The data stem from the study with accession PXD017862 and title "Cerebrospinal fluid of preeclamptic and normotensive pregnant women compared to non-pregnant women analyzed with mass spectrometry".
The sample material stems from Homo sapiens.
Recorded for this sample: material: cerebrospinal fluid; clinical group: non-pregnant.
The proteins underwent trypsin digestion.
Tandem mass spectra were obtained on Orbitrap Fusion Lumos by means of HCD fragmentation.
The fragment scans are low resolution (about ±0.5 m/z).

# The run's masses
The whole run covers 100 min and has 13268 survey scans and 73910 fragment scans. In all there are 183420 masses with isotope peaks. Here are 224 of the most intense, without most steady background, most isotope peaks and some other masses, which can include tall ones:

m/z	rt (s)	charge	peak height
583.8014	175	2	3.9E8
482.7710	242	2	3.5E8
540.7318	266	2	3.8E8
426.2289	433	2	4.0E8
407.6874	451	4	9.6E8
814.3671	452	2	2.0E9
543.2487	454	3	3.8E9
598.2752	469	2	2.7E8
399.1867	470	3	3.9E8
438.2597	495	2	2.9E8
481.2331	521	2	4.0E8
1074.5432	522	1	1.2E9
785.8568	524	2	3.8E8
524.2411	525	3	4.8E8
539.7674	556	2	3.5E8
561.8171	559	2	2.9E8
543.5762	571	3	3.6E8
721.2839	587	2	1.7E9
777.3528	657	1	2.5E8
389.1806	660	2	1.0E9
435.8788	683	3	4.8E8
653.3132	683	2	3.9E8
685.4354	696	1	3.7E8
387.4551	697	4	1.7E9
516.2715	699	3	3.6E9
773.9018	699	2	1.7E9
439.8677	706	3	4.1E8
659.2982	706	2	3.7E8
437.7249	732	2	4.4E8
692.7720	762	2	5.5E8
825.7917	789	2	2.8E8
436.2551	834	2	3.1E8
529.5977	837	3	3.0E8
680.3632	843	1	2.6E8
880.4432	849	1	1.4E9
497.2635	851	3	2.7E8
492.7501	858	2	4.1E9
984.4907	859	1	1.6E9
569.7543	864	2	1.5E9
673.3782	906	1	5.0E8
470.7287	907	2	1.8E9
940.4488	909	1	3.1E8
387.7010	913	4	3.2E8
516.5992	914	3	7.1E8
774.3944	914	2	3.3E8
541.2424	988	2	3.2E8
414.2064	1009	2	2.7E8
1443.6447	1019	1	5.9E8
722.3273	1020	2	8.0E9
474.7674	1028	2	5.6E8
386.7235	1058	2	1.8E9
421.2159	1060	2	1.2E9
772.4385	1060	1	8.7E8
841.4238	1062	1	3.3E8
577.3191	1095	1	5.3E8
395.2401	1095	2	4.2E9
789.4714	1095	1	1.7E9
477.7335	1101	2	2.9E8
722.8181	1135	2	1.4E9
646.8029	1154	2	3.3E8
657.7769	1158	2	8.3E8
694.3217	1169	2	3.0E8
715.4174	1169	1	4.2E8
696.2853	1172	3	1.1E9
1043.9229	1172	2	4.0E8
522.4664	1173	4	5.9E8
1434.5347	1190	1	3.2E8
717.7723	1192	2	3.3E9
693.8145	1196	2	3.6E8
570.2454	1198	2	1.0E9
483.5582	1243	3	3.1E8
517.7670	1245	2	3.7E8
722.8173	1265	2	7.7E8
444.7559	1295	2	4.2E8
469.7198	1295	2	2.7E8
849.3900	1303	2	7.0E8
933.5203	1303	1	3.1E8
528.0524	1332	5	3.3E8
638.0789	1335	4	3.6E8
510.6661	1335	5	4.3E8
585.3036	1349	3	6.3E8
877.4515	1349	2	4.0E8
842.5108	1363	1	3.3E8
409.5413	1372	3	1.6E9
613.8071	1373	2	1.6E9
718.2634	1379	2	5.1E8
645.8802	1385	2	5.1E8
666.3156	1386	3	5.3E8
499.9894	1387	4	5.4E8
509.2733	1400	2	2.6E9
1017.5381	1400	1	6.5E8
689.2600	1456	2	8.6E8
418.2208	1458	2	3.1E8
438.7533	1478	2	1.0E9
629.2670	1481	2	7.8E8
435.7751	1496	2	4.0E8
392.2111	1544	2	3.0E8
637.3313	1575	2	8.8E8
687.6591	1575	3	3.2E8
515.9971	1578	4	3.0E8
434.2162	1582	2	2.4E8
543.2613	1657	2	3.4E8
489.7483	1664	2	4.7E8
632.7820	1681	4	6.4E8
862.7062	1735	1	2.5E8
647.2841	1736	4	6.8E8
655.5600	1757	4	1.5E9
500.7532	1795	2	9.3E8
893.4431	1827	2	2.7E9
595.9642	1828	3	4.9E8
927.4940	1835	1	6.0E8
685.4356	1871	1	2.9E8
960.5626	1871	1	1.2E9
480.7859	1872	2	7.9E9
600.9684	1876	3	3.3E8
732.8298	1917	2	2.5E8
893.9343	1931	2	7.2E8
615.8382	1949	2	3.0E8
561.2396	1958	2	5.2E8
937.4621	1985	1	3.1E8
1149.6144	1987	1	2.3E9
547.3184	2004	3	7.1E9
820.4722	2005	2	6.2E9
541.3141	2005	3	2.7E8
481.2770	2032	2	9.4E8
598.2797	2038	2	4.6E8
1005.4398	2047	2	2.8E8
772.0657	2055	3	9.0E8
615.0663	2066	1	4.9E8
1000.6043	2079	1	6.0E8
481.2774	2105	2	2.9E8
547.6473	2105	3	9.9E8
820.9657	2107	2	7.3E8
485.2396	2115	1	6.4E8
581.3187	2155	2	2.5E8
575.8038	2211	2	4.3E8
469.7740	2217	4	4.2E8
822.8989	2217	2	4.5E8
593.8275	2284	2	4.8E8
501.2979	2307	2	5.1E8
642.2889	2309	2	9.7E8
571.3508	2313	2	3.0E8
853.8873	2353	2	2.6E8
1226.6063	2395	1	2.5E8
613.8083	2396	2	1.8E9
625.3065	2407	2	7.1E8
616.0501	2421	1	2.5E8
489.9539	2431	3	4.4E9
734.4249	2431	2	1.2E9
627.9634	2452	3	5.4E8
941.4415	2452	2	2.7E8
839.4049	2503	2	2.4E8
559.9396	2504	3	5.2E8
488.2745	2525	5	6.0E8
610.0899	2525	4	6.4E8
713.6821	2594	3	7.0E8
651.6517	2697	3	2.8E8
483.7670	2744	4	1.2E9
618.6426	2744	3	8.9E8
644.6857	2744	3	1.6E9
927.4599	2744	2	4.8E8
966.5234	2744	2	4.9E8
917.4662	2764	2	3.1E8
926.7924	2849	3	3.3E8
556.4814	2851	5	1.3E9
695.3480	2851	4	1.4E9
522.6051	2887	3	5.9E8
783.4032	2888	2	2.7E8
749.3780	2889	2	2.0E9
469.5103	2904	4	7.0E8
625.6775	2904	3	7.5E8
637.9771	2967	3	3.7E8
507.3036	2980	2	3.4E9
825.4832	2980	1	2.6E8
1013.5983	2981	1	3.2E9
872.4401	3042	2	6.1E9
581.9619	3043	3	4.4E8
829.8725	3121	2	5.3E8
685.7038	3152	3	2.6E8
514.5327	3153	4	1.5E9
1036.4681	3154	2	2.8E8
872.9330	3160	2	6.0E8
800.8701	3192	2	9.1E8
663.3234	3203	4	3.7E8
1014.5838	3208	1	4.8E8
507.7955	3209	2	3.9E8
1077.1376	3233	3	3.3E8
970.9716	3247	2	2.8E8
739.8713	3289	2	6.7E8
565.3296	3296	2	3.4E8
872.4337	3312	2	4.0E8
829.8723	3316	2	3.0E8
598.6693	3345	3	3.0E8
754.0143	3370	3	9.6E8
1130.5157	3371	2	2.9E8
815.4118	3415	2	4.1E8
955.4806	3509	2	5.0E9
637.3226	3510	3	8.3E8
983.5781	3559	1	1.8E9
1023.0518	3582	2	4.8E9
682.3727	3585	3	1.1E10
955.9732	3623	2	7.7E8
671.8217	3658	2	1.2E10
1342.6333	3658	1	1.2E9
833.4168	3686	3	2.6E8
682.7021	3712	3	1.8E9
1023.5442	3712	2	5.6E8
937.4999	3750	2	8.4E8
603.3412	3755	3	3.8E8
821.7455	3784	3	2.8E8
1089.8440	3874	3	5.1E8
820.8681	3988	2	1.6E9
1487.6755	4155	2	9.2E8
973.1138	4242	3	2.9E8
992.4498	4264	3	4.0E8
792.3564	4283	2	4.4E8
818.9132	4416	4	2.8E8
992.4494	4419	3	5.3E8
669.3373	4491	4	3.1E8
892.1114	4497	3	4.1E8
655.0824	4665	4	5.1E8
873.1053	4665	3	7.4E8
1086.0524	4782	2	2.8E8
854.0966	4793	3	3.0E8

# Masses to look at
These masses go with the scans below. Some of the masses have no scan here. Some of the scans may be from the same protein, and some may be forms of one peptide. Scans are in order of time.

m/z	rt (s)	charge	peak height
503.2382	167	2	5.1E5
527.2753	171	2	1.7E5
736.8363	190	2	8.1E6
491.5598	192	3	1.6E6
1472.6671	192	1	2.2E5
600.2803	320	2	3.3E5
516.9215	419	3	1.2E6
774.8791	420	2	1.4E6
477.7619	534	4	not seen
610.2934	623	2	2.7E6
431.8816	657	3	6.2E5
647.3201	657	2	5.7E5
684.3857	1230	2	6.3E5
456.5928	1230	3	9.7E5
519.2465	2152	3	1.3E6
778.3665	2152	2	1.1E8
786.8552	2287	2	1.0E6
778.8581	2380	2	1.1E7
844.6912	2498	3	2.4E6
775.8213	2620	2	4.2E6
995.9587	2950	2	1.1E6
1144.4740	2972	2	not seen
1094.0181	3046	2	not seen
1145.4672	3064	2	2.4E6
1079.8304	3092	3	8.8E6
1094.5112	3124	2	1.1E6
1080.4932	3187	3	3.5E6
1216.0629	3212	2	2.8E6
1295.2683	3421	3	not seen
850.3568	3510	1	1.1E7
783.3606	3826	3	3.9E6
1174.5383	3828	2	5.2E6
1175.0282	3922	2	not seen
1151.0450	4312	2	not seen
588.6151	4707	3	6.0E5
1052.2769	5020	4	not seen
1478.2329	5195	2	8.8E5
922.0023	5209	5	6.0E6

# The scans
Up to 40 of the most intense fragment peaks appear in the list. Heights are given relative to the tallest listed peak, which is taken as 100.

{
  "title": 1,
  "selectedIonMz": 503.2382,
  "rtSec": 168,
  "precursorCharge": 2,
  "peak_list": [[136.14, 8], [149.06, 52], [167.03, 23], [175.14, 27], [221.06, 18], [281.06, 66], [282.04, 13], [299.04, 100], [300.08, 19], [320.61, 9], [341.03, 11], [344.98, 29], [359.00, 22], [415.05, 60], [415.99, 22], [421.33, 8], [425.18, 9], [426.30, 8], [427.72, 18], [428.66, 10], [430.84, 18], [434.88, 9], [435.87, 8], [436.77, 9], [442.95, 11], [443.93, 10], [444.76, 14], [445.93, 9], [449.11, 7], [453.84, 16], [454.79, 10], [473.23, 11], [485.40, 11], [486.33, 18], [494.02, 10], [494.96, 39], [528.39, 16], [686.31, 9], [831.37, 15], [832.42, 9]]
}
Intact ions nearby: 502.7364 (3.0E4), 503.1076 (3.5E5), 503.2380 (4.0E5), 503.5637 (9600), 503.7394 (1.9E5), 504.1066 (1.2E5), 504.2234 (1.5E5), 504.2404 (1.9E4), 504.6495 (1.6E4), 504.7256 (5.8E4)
Possible sequences:
1) YRENMHR	90%
Fragment ions:
175.14	y1
686.31	y5
449.11	b3
831.37	b6
425.18	y3-H2O
421.33	a3
832.42	b6 M+1

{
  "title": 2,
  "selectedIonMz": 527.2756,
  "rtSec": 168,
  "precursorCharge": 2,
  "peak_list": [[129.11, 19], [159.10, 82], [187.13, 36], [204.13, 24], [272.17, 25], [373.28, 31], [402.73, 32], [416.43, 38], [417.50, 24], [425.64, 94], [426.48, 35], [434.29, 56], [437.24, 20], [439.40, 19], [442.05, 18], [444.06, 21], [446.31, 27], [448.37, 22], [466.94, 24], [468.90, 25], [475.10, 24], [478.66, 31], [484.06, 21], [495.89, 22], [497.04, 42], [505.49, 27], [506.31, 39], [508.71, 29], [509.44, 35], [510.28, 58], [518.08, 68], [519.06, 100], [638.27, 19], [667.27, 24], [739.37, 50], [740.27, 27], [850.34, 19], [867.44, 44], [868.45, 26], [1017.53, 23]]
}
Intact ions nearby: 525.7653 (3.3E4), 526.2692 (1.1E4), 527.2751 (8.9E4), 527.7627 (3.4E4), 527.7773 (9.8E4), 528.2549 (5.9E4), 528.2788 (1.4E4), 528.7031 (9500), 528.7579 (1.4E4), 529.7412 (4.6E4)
Possible sequences:
1) SVQTQHTPR	99%
Fragment ions:
272.17	y2
373.28	y3
510.28	y4
638.27	y5
739.37	y6
867.44	y7
434.29	y7++
484.06	y8++
187.13	b2
850.34	y7-NH3
159.10	a2
518.08	prec-H2O++
740.27	y6 M+1
868.45	y7 M+1

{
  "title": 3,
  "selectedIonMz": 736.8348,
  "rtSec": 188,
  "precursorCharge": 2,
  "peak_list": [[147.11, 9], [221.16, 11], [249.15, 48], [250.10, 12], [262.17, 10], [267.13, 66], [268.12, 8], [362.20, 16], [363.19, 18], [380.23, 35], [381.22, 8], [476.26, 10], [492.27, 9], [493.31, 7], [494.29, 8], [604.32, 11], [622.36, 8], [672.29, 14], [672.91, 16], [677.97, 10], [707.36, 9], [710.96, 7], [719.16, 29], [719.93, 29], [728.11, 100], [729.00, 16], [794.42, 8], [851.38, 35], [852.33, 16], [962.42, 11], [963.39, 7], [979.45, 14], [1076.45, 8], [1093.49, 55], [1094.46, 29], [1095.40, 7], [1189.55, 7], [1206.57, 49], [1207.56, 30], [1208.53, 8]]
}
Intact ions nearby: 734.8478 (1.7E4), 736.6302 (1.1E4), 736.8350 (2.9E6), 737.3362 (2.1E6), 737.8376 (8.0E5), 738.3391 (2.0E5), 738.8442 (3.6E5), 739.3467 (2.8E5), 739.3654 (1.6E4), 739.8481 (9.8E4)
Possible sequences:
1) EHLNQGSSQETDK	99%
Fragment ions:
147.11	y1
262.17	y2
363.19	y3
492.27	y4
707.36	y6
794.42	y7
851.38	y8
979.45	y9
1093.49	y10
1206.57	y11
672.29	y12++
267.13	b2
380.23	b3
494.29	b4
622.36	b5
962.42	y9-NH3
1076.45	y10-NH3
1189.55	y11-NH3
249.15	b2-H2O
362.20	b3-H2O
476.26	b4-H2O
604.32	b5-H2O
728.11	prec-H2O++
381.22	b3 M+1
852.33	y8 M+1
1094.46	y10 M+1
1207.56	y11 M+1

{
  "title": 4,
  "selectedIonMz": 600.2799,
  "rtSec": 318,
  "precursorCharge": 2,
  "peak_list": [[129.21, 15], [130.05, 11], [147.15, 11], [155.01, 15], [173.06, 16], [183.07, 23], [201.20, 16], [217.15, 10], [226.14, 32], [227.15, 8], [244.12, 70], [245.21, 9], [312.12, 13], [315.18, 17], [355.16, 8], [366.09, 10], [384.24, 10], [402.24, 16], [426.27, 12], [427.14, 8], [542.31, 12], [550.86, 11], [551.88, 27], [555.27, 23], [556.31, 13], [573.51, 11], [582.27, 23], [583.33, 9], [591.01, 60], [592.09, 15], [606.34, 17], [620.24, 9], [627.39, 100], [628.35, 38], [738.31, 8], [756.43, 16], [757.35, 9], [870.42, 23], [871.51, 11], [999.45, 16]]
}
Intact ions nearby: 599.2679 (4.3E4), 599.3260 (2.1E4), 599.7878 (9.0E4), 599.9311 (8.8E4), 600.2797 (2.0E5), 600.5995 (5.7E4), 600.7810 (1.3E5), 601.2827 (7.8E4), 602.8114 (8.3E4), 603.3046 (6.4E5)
Possible sequences:
1) Q(deam)AENEPQSAPK	99%
Fragment ions:
147.15	y1
244.12	y2
315.18	y3
402.24	y4
627.39	y6
756.43	y7
870.42	y8
999.45	y9
201.20	b2
226.14	y2-H2O
384.24	y4-H2O
183.07	b2-H2O
312.12	b3-H2O
555.27	b5-H2O
173.06	a2
591.01	prec-H2O++
628.35	y6 M+1
757.35	y7 M+1
871.51	y8 M+1

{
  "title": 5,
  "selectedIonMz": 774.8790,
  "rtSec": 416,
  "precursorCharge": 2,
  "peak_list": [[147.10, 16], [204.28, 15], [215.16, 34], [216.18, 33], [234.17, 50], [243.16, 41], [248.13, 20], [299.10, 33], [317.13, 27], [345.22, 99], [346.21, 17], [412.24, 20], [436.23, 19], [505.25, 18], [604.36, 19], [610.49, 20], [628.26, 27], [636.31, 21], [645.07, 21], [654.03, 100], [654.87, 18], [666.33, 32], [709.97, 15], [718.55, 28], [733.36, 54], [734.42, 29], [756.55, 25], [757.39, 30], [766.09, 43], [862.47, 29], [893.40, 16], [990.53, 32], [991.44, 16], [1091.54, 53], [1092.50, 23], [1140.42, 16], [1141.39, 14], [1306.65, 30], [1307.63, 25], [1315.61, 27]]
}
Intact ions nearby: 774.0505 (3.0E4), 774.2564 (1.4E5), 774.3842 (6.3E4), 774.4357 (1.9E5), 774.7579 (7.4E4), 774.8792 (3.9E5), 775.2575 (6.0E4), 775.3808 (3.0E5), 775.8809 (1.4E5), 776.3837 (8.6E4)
Possible sequences:
1) IESQTQEEVRDSK	99%
Fragment ions:
147.10	y1
234.17	y2
505.25	y4
604.36	y5
733.36	y6
862.47	y7
990.53	y8
1091.54	y9
610.49	y10++
1306.65	y11
654.03	y11++
718.55	y12++
243.16	b2
1315.61	b11
645.07	y11-H2O++
215.16	a2
766.09	prec-H2O++
734.42	y6 M+1
991.44	y8 M+1
1092.50	y9 M+1
1307.63	y11 M+1

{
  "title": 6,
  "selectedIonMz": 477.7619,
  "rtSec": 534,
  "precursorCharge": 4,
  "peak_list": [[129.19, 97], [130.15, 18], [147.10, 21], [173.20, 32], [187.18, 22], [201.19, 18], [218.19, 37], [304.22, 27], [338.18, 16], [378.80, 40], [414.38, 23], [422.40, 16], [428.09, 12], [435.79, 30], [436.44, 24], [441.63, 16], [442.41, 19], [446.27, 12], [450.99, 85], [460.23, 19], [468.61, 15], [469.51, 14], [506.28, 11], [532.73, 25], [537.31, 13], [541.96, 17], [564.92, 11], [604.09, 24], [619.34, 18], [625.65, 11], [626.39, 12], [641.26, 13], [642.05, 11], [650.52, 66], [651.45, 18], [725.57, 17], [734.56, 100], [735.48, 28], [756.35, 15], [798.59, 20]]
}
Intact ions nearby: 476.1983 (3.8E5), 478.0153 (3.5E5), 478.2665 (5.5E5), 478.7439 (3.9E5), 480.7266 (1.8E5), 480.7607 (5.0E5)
Possible sequences:
1) QKLASALLAEQEPQPER	50%
Fragment ions:
304.22	y2
201.19	y3++
626.39	y5
442.41	y7++
734.56	y13++
129.19	b2++

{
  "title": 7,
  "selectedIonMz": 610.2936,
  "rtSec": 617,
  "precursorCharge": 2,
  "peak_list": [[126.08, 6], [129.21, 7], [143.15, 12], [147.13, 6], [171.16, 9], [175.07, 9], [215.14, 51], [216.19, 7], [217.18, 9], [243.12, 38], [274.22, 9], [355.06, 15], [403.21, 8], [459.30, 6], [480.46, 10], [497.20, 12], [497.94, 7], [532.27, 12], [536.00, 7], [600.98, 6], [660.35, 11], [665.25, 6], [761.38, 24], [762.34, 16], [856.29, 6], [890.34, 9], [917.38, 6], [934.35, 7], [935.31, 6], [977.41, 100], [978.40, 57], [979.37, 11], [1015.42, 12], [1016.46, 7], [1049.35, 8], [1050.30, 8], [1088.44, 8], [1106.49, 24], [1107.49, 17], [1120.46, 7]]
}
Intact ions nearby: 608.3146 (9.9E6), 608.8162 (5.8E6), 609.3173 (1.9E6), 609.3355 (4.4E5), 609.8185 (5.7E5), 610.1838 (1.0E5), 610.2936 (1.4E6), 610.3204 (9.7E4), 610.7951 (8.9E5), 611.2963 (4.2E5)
Possible sequences:
1) IESQ(deam)TQEEVR	95%
Fragment ions:
175.07	y1
274.22	y2
403.21	y3
532.27	y4
660.35	y5
761.38	y6
890.34	y7
977.41	y8
1106.49	y9
243.12	b2
459.30	b4
480.46	y8-H2O++
1088.44	y9-H2O
215.14	a2
978.40	y8 M+1
1107.49	y9 M+1

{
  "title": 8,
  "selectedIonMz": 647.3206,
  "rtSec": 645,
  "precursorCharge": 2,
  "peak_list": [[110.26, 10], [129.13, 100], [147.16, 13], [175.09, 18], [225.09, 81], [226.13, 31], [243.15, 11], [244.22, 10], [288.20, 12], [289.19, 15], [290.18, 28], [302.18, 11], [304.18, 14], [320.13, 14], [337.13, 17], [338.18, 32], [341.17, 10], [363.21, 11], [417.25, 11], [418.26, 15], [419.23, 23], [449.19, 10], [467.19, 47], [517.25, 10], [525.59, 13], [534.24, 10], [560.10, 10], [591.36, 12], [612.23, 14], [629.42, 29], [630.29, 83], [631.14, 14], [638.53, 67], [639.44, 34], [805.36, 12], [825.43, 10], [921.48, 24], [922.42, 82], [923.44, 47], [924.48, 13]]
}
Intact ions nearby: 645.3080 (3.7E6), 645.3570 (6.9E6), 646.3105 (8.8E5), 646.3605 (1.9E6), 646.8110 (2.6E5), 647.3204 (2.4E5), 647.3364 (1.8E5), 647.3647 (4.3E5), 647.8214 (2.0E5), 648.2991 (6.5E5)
Possible sequences:
1) ENKPYALN(deam)SEK	95%
Fragment ions:
147.16	y1
363.21	y3
591.36	y5
825.43	y7
922.42	y8
129.13	y1-H2O
638.53	prec-H2O++
923.44	y8 M+1

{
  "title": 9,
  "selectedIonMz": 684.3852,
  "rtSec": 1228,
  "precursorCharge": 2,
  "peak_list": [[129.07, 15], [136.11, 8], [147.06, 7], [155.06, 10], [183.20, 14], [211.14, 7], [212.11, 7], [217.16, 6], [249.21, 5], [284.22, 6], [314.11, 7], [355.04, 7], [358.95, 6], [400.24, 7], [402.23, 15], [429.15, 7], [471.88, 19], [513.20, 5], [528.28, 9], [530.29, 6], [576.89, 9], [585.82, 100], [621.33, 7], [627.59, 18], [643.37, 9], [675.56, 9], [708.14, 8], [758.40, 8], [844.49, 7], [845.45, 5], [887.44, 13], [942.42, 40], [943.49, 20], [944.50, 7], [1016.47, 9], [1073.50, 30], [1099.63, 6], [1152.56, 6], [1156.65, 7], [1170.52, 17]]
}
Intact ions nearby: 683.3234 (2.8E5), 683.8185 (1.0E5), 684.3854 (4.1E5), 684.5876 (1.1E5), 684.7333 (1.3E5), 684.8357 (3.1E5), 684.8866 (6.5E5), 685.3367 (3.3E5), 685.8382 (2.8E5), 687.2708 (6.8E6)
Possible sequences:
1) NPGGVVNVGADIKK	90%
Fragment ions:
147.06	y1
844.49	y8
1099.63	y11
1156.65	y12
627.59	y13++
129.07	y1-H2O
621.33	b7-NH3
675.56	prec-H2O++
845.45	y8 M+1

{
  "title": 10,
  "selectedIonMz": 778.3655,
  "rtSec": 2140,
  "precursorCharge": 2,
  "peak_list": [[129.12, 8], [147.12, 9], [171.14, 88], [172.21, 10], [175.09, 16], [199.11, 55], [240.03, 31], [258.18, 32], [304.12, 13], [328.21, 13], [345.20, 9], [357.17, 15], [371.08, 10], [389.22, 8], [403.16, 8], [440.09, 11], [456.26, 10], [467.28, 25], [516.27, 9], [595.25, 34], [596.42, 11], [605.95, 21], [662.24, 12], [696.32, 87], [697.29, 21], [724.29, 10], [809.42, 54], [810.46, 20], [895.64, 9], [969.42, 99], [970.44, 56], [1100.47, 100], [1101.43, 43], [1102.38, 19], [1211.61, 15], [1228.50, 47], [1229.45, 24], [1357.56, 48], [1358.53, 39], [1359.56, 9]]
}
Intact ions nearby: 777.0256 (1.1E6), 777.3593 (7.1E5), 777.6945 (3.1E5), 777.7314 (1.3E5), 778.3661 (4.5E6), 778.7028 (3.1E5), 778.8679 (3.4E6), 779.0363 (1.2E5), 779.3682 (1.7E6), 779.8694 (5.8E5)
Possible sequences:
1) VVEQMC(cam)ITQYER	99%
Fragment ions:
175.09	y1
304.12	y2
467.28	y3
595.25	y4
696.32	y5
809.42	y6
969.42	y7
1100.47	y8
1228.50	y9
1357.56	y10
199.11	b2
328.21	b3
456.26	b4
605.95	y9-H2O++
171.14	a2
596.42	y4 M+1
697.29	y5 M+1
810.46	y6 M+1
970.44	y7 M+1
1101.43	y8 M+1
1229.45	y9 M+1
1358.53	y10 M+1

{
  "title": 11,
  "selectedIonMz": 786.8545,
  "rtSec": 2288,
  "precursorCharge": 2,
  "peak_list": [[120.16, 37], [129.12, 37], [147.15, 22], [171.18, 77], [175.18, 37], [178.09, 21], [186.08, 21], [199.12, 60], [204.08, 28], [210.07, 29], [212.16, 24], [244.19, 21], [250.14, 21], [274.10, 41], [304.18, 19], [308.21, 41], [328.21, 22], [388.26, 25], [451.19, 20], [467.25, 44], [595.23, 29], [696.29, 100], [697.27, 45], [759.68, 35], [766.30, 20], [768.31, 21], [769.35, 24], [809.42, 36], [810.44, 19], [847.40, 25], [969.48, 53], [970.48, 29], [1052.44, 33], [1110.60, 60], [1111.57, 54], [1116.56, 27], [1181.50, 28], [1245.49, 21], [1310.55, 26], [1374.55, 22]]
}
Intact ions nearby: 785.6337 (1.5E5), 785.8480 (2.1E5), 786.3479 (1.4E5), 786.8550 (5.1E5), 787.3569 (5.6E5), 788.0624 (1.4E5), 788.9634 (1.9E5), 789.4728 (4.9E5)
Relative to scan 10, the neutral mass is about 16.98 Da heavier. Shared peaks include scan 10's b3, y1, y2, y3, y4, y5, y6 and y7. Shifted by that mass: that scan's y9 to 1245.49, y10 to 1374.55.
Possible sequences:
1) VVEQ(deam)M(ox)C(cam)ITQYER	98%
Fragment ions:
175.18	y1
304.18	y2
467.25	y3
595.23	y4
696.29	y5
809.42	y6
969.48	y7
1116.56	y8
1245.49	y9
1374.55	y10
199.12	b2
328.21	b3
171.18	a2
697.27	y5 M+1
810.44	y6 M+1
970.48	y7 M+1

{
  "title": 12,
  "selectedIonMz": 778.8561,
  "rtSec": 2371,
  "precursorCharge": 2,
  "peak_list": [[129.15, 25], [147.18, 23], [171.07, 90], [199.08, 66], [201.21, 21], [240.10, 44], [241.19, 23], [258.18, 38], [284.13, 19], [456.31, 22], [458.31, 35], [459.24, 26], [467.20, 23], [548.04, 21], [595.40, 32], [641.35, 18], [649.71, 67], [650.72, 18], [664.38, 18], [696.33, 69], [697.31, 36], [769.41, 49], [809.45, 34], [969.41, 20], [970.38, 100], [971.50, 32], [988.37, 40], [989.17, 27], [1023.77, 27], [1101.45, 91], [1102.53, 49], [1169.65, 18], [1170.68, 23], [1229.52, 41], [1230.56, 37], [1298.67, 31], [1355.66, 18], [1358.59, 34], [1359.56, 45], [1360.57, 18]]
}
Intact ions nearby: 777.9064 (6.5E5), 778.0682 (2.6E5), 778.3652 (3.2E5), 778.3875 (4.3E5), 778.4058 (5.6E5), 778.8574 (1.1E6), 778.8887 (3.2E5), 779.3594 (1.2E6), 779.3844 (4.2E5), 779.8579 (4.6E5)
Compared with scan 10, this peptide measures about 0.98 Da heavier. The peaks in common include scan 10's b2, b4 and y3.
Possible sequences:
1) VVEQMC(cam)ITQ(deam)YER	55%
2) VVEQ(deam)MC(cam)ITQYER	15%
Fragment ions (top candidate):
467.20	y3
697.31	y5
970.38	y7
1101.45	y8
1229.52	y9
1358.59	y10
199.08	b2
456.31	b4
171.07	a2
971.50	y7 M+1
1102.53	y8 M+1
1230.56	y9 M+1

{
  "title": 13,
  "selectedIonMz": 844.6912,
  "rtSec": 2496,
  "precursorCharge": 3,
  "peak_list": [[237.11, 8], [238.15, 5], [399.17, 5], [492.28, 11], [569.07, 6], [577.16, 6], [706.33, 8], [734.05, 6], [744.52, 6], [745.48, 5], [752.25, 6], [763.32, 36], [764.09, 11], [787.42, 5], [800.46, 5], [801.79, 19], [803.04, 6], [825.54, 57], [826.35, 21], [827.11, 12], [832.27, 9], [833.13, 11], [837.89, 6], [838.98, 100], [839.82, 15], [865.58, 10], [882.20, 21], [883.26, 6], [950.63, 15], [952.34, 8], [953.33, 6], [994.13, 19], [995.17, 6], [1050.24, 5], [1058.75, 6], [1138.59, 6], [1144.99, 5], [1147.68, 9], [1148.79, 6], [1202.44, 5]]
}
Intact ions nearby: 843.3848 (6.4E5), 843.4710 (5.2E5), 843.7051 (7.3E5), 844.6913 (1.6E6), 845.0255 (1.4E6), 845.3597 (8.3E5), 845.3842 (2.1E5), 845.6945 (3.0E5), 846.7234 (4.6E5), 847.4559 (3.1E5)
Possible sequences:
1) EN(deam)GDESHLPERDSLSEEDWMR	90%
Fragment ions:
492.28	y3
865.58	y6
952.34	y7
825.54	y13++
882.20	y14++
950.63	y15++
994.13	y16++
1058.75	y17++
706.33	y17+++
744.52	y18+++
763.32	y19+++
801.79	y20+++
399.17	b4-H2O
752.25	b7-H2O
838.98	prec-H2O+++
953.33	y7 M+1

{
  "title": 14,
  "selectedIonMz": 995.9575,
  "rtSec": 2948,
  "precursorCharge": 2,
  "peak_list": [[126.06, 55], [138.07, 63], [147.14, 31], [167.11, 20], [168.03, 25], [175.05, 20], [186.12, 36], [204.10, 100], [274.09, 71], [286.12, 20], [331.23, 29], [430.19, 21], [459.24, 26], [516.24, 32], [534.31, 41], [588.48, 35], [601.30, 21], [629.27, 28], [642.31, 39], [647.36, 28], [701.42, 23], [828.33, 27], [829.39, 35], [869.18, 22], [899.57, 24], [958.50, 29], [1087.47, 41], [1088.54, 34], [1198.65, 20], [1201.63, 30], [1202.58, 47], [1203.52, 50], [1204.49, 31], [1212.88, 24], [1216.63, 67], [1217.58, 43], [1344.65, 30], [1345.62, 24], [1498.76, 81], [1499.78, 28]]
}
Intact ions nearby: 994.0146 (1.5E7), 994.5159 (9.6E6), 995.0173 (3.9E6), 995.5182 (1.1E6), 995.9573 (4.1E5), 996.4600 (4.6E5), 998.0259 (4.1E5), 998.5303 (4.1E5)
Possible sequences:
1) SSEDDLQEEEQIEQAIK	99%
Fragment ions:
147.14	y1
331.23	y3
459.24	y4
588.48	y5
701.42	y6
829.39	y7
958.50	y8
1087.47	y9
1216.63	y10
1344.65	y11
175.05	b2
534.31	b5
647.36	b6
1198.65	y10-H2O
286.12	b3-H2O
516.24	b5-H2O
629.27	b6-H2O
1088.54	y9 M+1
1217.58	y10 M+1
1345.62	y11 M+1

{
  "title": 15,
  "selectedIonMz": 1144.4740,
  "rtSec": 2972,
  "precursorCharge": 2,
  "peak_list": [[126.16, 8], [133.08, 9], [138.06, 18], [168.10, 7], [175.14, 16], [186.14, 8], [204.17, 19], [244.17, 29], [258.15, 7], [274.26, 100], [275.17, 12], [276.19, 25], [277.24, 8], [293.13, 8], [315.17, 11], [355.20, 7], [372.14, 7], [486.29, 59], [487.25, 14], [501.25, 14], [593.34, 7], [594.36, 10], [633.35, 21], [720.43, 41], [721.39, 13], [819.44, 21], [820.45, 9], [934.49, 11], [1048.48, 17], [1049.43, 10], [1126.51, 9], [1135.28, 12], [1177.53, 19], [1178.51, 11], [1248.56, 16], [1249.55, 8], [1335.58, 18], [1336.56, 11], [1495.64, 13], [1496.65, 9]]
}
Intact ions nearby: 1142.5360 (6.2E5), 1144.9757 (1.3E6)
Possible sequences:
1) DQAGEYEC(cam)SAENDVSFPDVR	99%
Fragment ions:
175.14	y1
274.26	y2
486.29	y4
633.35	y5
720.43	y6
819.44	y7
934.49	y8
1048.48	y9
1177.53	y10
1248.56	y11
1335.58	y12
1495.64	y13
244.17	b2
315.17	b3
372.14	b4
501.25	b5
355.20	b4-NH3
1135.28	prec-H2O++
487.25	y4 M+1
721.39	y6 M+1
820.45	y7 M+1
1049.43	y9 M+1
1178.51	y10 M+1
1249.55	y11 M+1
1336.56	y12 M+1
1496.65	y13 M+1

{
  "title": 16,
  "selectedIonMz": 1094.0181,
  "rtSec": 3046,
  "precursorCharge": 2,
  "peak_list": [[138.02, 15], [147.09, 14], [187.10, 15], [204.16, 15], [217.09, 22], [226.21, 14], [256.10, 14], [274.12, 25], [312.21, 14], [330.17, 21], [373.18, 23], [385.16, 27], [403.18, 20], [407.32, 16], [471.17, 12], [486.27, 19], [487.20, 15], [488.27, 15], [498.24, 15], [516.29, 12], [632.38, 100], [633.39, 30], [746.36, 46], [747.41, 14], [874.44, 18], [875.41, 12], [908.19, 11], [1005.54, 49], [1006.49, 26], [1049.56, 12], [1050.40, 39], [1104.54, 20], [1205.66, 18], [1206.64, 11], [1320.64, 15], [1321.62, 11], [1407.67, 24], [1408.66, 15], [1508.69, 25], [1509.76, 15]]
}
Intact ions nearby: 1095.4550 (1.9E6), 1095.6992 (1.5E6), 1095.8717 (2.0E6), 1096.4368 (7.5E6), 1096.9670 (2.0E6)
Possible sequences:
1) GESELYTSDTVMQNPQFIK	99%
Fragment ions:
147.09	y1
407.32	y3
632.38	y5
746.36	y6
874.44	y7
1005.54	y8
1104.54	y9
1205.66	y10
1320.64	y11
1407.67	y12
1508.69	y13
187.10	b2
274.12	b3
403.18	b4
516.29	b5
256.10	b3-H2O
385.16	b4-H2O
498.24	b5-H2O
488.27	a5
633.39	y5 M+1
747.41	y6 M+1
875.41	y7 M+1
1006.49	y8 M+1
1206.64	y10 M+1
1321.62	y11 M+1
1408.66	y12 M+1
1509.76	y13 M+1

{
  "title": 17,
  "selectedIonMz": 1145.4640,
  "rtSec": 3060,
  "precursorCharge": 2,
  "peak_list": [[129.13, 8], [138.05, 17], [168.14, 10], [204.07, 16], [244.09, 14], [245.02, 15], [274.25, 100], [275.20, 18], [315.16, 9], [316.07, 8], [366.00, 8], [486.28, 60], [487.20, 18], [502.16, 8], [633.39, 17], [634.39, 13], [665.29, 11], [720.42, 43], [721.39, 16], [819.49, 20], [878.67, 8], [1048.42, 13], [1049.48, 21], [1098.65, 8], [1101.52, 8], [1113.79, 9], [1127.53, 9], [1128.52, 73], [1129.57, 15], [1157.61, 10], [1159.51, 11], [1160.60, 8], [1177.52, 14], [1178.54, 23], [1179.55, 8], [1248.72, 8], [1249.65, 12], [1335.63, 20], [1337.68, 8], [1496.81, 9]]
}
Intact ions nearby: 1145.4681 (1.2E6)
Possible sequences:
1) DQ(deam)AGEYEC(cam)SAENDVSFPDVR at M+1	85%
Fragment ions:
274.25	y2
486.28	y4
633.39	y5
720.42	y6
819.49	y7
1048.42	y9
1177.52	y10
1248.72	y11
1335.63	y12
245.02	b2
502.16	b5
665.29	b6
1159.51	y10-H2O
487.20	y4 M+1
721.39	y6 M+1
1160.60	y10-H2O M+1

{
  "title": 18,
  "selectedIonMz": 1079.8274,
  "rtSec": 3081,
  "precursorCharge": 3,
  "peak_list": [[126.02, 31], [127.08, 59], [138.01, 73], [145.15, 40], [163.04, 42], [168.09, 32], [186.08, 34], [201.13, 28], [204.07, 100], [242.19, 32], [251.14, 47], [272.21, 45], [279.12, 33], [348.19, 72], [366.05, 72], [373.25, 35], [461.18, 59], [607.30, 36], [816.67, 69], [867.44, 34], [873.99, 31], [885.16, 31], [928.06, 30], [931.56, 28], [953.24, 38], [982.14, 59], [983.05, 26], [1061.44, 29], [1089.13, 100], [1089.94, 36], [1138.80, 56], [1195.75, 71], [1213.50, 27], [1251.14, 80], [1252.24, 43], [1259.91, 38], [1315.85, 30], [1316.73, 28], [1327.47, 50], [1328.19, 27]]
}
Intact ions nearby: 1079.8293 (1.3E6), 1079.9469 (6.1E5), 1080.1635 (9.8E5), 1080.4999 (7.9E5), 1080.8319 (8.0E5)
Compared with scan 2, the neutral mass is about 2183.92 Da heavier. Shared peaks include that scan's y2, y3 and y7.
Possible sequences:
1) DYSLQIQNVDVTDDGPYTC(cam)SVQTQHTPR	99%
Fragment ions:
272.21	y2
373.25	y3
867.44	y7
1213.50	y10
816.67	y14++
873.99	y15++
931.56	y16++
982.14	y17++
1089.13	y19++
1138.80	y20++
1195.75	y21++
1259.91	y22++
1315.85	y23++
279.12	b2
366.05	b3
607.30	b5
1061.44	b9
348.19	b3-H2O
461.18	b4-H2O
251.14	a2

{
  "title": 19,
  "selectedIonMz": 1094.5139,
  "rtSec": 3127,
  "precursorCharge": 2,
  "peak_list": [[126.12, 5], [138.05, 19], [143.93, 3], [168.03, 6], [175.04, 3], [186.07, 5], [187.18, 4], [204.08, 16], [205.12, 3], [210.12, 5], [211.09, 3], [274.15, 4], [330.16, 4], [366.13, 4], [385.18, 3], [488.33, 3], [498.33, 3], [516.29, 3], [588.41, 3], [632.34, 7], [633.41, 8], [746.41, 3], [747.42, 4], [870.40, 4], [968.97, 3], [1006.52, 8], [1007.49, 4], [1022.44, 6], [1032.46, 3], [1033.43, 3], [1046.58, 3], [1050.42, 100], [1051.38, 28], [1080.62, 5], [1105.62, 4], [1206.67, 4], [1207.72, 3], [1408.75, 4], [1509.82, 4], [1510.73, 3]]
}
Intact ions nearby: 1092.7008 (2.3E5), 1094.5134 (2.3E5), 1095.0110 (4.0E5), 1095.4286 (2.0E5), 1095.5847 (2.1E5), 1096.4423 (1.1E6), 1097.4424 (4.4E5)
Possible sequences:
1) GESELYTSDTVMQ(deam)NPQFIK	35%
2) GESELYTSDTVMQNPQ(deam)FIK	30%
3) GESELYTSDTVMQN(deam)PQFIK	20%
Fragment ions (top candidate):
632.34	y5
746.41	y6
1006.52	y8
1105.62	y9
1206.67	y10
1408.75	y12
1509.82	y13
274.15	b3
516.29	b5
385.18	b4-H2O
498.33	b5-H2O
488.33	a5
1007.49	y8 M+1
1207.72	y10 M+1
1510.73	y13 M+1

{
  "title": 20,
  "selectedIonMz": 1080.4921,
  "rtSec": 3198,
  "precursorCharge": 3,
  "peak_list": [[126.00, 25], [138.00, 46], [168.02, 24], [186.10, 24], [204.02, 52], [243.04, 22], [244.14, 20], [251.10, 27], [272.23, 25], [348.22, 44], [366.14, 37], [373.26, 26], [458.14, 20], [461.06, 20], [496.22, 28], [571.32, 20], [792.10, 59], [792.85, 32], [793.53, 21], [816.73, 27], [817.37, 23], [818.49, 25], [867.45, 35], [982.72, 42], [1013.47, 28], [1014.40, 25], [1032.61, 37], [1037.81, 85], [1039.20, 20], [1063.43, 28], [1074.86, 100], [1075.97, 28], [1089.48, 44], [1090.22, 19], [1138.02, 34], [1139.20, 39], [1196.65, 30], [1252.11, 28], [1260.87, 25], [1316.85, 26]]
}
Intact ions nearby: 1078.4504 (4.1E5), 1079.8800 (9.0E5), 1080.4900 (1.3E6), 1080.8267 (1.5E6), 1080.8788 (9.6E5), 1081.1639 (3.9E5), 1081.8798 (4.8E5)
Possible sequences:
1) DYSLQIQNVDVTDDGPYTC(cam)SVQ(deam)TQHTPR at M+1	45%
2) DYSLQIQNVDVTDDGPYTC(cam)SVQTQ(deam)HTPR at M+1	40%
Fragment ions (top candidate):
272.23	y2
373.26	y3
816.73	y14++
982.72	y17++
1089.48	y19++
1139.20	y20++
1316.85	y23++
366.14	b3
461.06	b4-H2O
251.10	a2

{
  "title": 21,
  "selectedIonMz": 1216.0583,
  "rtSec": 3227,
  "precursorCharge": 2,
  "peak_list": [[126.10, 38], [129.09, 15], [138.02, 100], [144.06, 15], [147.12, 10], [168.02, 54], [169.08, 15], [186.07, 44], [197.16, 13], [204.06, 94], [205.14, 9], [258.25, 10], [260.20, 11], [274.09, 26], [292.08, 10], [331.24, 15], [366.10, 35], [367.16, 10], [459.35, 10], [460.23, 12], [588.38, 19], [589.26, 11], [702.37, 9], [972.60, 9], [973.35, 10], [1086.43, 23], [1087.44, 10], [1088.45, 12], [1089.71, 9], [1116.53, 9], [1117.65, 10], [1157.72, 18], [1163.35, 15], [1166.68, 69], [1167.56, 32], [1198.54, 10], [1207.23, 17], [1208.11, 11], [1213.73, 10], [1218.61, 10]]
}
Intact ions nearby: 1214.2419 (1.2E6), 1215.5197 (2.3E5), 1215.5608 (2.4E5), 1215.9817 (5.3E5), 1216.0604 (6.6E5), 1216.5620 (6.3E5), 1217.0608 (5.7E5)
Possible sequences:
1) VPGQ(deam)GSSEDDLQEEEQIEQ(deam)AIK	40%
2) VPGQGSSEDDLQEEEQ(deam)IEQ(deam)AIK	20%
3) VPGQGSSEDDLQEEEQIEQ(deam)AIK at M+1	10%
4) VPGQ(deam)GSSEDDLQ(deam)EEEQIEQAIK	10%
Fragment ions (top candidate):
147.12	y1
260.20	y2
331.24	y3
460.23	y4
589.26	y5
702.37	y6
1088.45	y9
1089.71	y19++
1166.68	y21++
197.16	b2
973.35	b10
1086.43	b11
129.09	y1-H2O
1157.72	y21-H2O++
366.10	b4-NH3
1207.23	prec-H2O++
367.16	b4-NH3 M+1
1087.44	b11 M+1

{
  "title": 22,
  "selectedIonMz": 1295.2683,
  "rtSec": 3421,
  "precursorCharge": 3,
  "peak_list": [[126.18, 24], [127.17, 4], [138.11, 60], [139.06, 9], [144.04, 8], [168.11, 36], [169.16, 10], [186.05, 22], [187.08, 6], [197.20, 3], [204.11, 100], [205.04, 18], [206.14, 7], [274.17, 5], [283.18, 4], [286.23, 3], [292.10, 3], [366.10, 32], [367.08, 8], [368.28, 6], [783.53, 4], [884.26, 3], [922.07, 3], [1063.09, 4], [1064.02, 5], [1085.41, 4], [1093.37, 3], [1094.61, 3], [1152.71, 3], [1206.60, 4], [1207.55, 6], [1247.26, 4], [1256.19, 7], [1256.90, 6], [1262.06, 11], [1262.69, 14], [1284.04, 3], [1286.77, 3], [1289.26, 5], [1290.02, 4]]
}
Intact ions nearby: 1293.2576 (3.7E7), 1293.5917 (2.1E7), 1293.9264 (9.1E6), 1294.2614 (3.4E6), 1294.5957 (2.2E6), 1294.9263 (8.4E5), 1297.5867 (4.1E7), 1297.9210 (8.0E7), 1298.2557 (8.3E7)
Possible sequences:
1) VPGQGSSEDDLQEEEQIEQAIKEHLNQGSSQETDK at M+1	55%
Fragment ions:
1093.37	y10
197.20	b2
1289.26	prec-H2O+++

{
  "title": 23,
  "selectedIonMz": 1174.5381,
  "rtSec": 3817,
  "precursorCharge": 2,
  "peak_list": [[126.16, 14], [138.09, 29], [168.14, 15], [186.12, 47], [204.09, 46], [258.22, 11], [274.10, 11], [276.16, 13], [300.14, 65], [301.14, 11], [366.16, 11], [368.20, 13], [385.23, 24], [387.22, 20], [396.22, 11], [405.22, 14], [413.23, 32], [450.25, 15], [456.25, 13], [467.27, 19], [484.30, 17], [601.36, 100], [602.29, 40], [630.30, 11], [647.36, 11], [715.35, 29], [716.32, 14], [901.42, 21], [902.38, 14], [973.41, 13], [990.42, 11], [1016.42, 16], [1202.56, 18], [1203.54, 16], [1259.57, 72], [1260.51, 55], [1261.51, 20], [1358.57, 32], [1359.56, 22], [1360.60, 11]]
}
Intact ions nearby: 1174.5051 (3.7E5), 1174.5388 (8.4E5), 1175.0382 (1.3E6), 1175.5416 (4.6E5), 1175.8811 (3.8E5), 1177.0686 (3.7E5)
Possible sequences:
1) ANNIAYEDVVGGEDWNPVEEK	99%
Fragment ions:
276.16	y2
405.22	y3
601.36	y5
715.35	y6
901.42	y7
1016.42	y8
1202.56	y10
1259.57	y11
1358.57	y12
186.12	b2
300.14	b3
413.23	b4
484.30	b5
647.36	b6
990.42	b9
258.22	y2-H2O
387.22	y3-H2O
168.14	b2-H2O
396.22	b4-NH3
467.27	b5-NH3
630.30	b6-NH3
973.41	b9-NH3
385.23	a4
456.25	a5
602.29	y5 M+1
716.32	y6 M+1
902.38	y7 M+1
1260.51	y11 M+1
1359.56	y12 M+1

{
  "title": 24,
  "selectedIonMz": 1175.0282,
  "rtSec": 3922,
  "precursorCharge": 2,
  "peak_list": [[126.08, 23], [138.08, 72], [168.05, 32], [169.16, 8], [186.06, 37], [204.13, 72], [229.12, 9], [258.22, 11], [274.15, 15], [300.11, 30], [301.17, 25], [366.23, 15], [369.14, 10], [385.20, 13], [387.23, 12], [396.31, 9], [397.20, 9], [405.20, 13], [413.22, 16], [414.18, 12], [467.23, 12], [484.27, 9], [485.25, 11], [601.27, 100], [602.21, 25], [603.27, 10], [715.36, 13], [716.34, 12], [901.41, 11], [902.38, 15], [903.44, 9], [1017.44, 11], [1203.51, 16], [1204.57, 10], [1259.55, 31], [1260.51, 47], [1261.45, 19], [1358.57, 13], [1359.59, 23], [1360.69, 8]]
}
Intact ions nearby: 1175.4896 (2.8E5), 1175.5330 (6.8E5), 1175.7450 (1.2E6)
Against scan 23, this peptide measures about 0.98 Da heavier. The peaks in common include scan 23's b2, b3, b4, b5, y3 and y5.
Possible sequences:
1) ANNIAYEDVVGGEDWN(deam)PVEEK	95%
Fragment ions:
405.20	y3
601.27	y5
716.34	y6
902.38	y7
1017.44	y8
1260.51	y11
1359.59	y12
186.06	b2
300.11	b3
413.22	b4
484.27	b5
258.22	y2-H2O
387.23	y3-H2O
168.05	b2-H2O
396.31	b4-NH3
467.23	b5-NH3
385.20	a4
1203.51	y10 or b12
602.21	y5 M+1
903.44	y7 M+1
1261.45	y11 M+1
1360.69	y12 M+1

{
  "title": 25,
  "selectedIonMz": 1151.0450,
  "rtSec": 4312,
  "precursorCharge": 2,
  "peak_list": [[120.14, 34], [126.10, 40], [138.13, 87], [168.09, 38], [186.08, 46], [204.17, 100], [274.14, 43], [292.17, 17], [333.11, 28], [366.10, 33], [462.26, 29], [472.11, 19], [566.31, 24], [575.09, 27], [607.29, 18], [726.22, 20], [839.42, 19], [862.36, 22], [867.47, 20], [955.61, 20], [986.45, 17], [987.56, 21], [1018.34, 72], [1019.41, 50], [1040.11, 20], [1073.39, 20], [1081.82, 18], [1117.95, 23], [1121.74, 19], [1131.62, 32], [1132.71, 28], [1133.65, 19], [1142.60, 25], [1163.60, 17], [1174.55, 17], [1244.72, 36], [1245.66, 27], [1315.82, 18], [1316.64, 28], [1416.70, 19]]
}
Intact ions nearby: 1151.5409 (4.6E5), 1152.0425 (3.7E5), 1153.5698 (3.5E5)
Possible sequences:
1) AGFSEDDYTALISQ(deam)NILEGEK	50%
2) AGFSEDDYTALISQN(deam)ILEGEK	35%
Fragment ions (top candidate):
333.11	y3
462.26	y4
575.09	y5
1018.34	y9
1131.62	y10
566.31	y10++
1244.72	y11
1315.82	y12
1416.70	y13
607.29	b6
986.45	b9
867.47	b8-H2O
120.14	Imm-F
1019.41	y9 M+1
1132.71	y10 M+1
1245.66	y11 M+1

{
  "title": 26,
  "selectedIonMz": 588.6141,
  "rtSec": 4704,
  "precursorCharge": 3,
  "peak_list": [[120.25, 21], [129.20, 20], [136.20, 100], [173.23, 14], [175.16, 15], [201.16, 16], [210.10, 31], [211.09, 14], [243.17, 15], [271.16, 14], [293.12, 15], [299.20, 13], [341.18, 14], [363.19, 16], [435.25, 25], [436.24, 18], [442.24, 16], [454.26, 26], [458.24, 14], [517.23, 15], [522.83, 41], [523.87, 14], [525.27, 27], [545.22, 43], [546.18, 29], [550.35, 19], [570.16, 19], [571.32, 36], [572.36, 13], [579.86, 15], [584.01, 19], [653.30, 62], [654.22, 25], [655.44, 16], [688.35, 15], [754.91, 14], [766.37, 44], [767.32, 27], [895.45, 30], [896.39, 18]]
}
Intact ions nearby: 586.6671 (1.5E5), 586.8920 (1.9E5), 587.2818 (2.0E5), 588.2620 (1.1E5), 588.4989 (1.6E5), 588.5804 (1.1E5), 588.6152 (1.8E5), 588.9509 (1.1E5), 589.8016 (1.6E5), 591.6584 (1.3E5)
Possible sequences:
1) EAGTLAYYEICDFLR	99%
Fragment ions:
175.16	y1
435.25	y3
550.35	y4
653.30	y5
766.37	y6
895.45	y7
201.16	b2
271.16	y2-NH3
341.18	b4-H2O
454.26	b5-H2O
525.27	b6-H2O
688.35	b7-H2O
136.20	Imm-Y
654.22	y5 M+1
767.32	y6 M+1
896.39	y7 M+1

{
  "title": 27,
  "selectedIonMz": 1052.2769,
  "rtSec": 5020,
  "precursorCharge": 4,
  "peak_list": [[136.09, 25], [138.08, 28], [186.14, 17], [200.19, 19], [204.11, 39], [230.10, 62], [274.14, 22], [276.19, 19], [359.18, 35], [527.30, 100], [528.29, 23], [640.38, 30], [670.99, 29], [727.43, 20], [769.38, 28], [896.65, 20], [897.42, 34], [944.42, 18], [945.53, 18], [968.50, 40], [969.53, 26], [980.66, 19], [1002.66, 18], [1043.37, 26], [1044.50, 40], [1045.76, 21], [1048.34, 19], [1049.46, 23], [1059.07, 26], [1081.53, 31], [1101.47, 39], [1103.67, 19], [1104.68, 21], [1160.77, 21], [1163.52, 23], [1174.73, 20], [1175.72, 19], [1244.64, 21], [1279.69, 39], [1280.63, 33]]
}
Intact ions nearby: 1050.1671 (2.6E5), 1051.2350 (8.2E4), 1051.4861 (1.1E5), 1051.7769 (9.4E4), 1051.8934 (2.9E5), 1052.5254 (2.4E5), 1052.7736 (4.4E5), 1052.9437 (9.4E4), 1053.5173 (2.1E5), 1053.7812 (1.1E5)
Possible sequences:
1) GIFGDHPGHSYGDLPGPSPAQLFQDSGLLYLAQELPAPSR at M+1	90%
Fragment ions:
359.18	y3
527.30	y5
640.38	y6
769.38	y7
897.42	y8
968.50	y9
1081.53	y10
1244.64	y11
670.99	b13++
727.43	b14++
896.65	b18++
980.66	b20++
1044.50	b21++
1101.47	b22++
1174.73	b23++
1103.67	b32+++
136.09	Imm-Y
528.29	y5 M+1
969.53	y9 M+1

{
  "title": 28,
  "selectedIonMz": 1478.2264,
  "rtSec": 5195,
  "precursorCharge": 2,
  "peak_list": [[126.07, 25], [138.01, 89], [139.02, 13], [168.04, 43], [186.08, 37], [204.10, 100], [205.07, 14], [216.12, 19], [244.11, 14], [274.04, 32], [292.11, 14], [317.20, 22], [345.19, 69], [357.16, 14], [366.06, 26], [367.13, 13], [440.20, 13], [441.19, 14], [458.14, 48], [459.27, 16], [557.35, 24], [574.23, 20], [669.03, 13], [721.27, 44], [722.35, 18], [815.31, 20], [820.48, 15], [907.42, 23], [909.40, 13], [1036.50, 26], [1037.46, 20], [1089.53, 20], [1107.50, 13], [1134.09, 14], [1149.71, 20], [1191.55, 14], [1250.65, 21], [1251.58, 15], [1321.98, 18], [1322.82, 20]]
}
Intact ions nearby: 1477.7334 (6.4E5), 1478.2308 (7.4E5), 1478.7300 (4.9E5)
Possible sequences:
1) TNEIVEEQ(deam)YTPQSLATLESVFQELGK at M+1	65%
2) TNEIVEEQ(deam)YTPQ(deam)SLATLESVFQELGK	15%
3) TNEIVEEQYTPQ(deam)SLATLESVFQELGK at M+1	10%
Fragment ions (top candidate):
204.10	y2
574.23	y5
721.27	y6
820.48	y7
907.42	y8
1036.50	y9
1149.71	y10
1250.65	y11
216.12	b2
345.19	b3
458.14	b4
557.35	b5
815.31	b7
1107.50	b9
186.08	y2-H2O
440.20	b4-H2O
441.19	b4-NH3
1089.53	b9-H2O
1191.55	b10-NH3
317.20	y3 or a3
459.27	b4 M+1
722.35	y6 M+1
1037.46	y9 M+1
1251.58	y11 M+1

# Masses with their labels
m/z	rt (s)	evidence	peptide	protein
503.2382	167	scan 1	YRENMHR	PRNP
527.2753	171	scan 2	SVQTQHTPR	NEGR1
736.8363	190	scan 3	EHLNQGSSQETDK	SCG2
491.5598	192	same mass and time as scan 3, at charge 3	EHLNQGSSQETDK	SCG2
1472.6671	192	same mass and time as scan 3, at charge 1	EHLNQGSSQETDK	SCG2
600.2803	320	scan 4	Q(deam)AENEPQSAPK	SCG2
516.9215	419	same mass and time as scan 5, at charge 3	IESQTQEEVRDSK	SCG2
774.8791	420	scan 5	IESQTQEEVRDSK	SCG2
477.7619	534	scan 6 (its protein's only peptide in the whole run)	QKLASALLAEQEPQPER (uncertain)	MOCS3, if the peptide is right (rests on one peptide)
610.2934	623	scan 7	IESQ(deam)TQEEVR	SCG2
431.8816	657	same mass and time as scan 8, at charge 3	ENKPYALN(deam)SEK	SCG2
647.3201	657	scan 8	ENKPYALN(deam)SEK	SCG2
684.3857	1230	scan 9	NPGGVVNVGADIKK	PTPRN
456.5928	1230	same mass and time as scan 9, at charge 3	NPGGVVNVGADIKK	PTPRN
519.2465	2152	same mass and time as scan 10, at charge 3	VVEQMC(cam)ITQYER	PRNP
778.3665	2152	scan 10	VVEQMC(cam)ITQYER	PRNP
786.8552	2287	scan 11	VVEQ(deam)M(ox)C(cam)ITQYER	PRNP
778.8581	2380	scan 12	VVEQMC(cam)ITQ(deam)YER (uncertain)	PRNP, if the peptide is right
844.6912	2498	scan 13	EN(deam)GDESHLPERDSLSEEDWMR	SCG2
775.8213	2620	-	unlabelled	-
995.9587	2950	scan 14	SSEDDLQEEEQIEQAIK	SCG2
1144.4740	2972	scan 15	DQAGEYEC(cam)SAENDVSFPDVR	NEGR1
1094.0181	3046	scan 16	GESELYTSDTVMQNPQFIK	SEMA7A
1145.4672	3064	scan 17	DQ(deam)AGEYEC(cam)SAENDVSFPDVR at M+1	NEGR1
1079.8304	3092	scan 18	DYSLQIQNVDVTDDGPYTC(cam)SVQTQHTPR	NEGR1
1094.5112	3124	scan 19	GESELYTSDTVMQ(deam)NPQFIK (site uncertain)	SEMA7A
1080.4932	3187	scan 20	DYSLQIQNVDVTDDGPYTC(cam)SVQ(deam)TQHTPR at M+1 (only a guess)	NEGR1, if the peptide is right
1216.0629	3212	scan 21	VPGQ(deam)GSSEDDLQEEEQIEQ(deam)AIK (only a guess)	SCG2, if the peptide is right
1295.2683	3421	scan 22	VPGQGSSEDDLQEEEQIEQAIKEHLNQGSSQETDK at M+1 (uncertain)	SCG2, if the peptide is right
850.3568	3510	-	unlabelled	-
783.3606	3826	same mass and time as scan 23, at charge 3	ANNIAYEDVVGGEDWNPVEEK	SCG2
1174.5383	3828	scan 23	ANNIAYEDVVGGEDWNPVEEK	SCG2
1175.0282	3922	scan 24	ANNIAYEDVVGGEDWN(deam)PVEEK	SCG2
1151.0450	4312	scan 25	AGFSEDDYTALISQ(deam)NILEGEK (site uncertain)	CDH4
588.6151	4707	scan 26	EAGTLAYYEICDFLR	CHI3L1
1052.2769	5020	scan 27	GIFGDHPGHSYGDLPGPSPAQLFQDSGLLYLAQELPAPSR at M+1	PTPRN
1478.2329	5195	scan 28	TNEIVEEQ(deam)YTPQSLATLESVFQELGK at M+1 (uncertain)	SCG2
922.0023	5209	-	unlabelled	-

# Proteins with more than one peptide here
- Scans 1, 10 and 11: 2 peptides of Major prion protein (PRNP, P04156). These scans cover residues 150-156 and 209-220 of its 253 residues. Scan 12 may belong here too.
- Scans 2, 15, 17 and 18: 3 peptides of Neuronal growth regulator 1 (NEGR1, Q7Z3B1). These scans cover residues 100-127 and 196-215 of its 354 residues. Scan 20 may belong here too.
- Scans 3, 4, 5, 7, 8, 13, 14, 23, 24 and 28: 9 peptides of Secretogranin-2 (SCG2, P13521). These scans cover residues 92-112, 120-141, 182-207, 236-269 and 532-561 of its 617 residues. Scans 21 and 22 may belong here too.
- Scans 9 and 27: 2 peptides of Receptor-type tyrosine-protein phosphatase-like N (PTPRN, Q16849). These scans cover residues 251-290 and 374-387 of its 979 residues.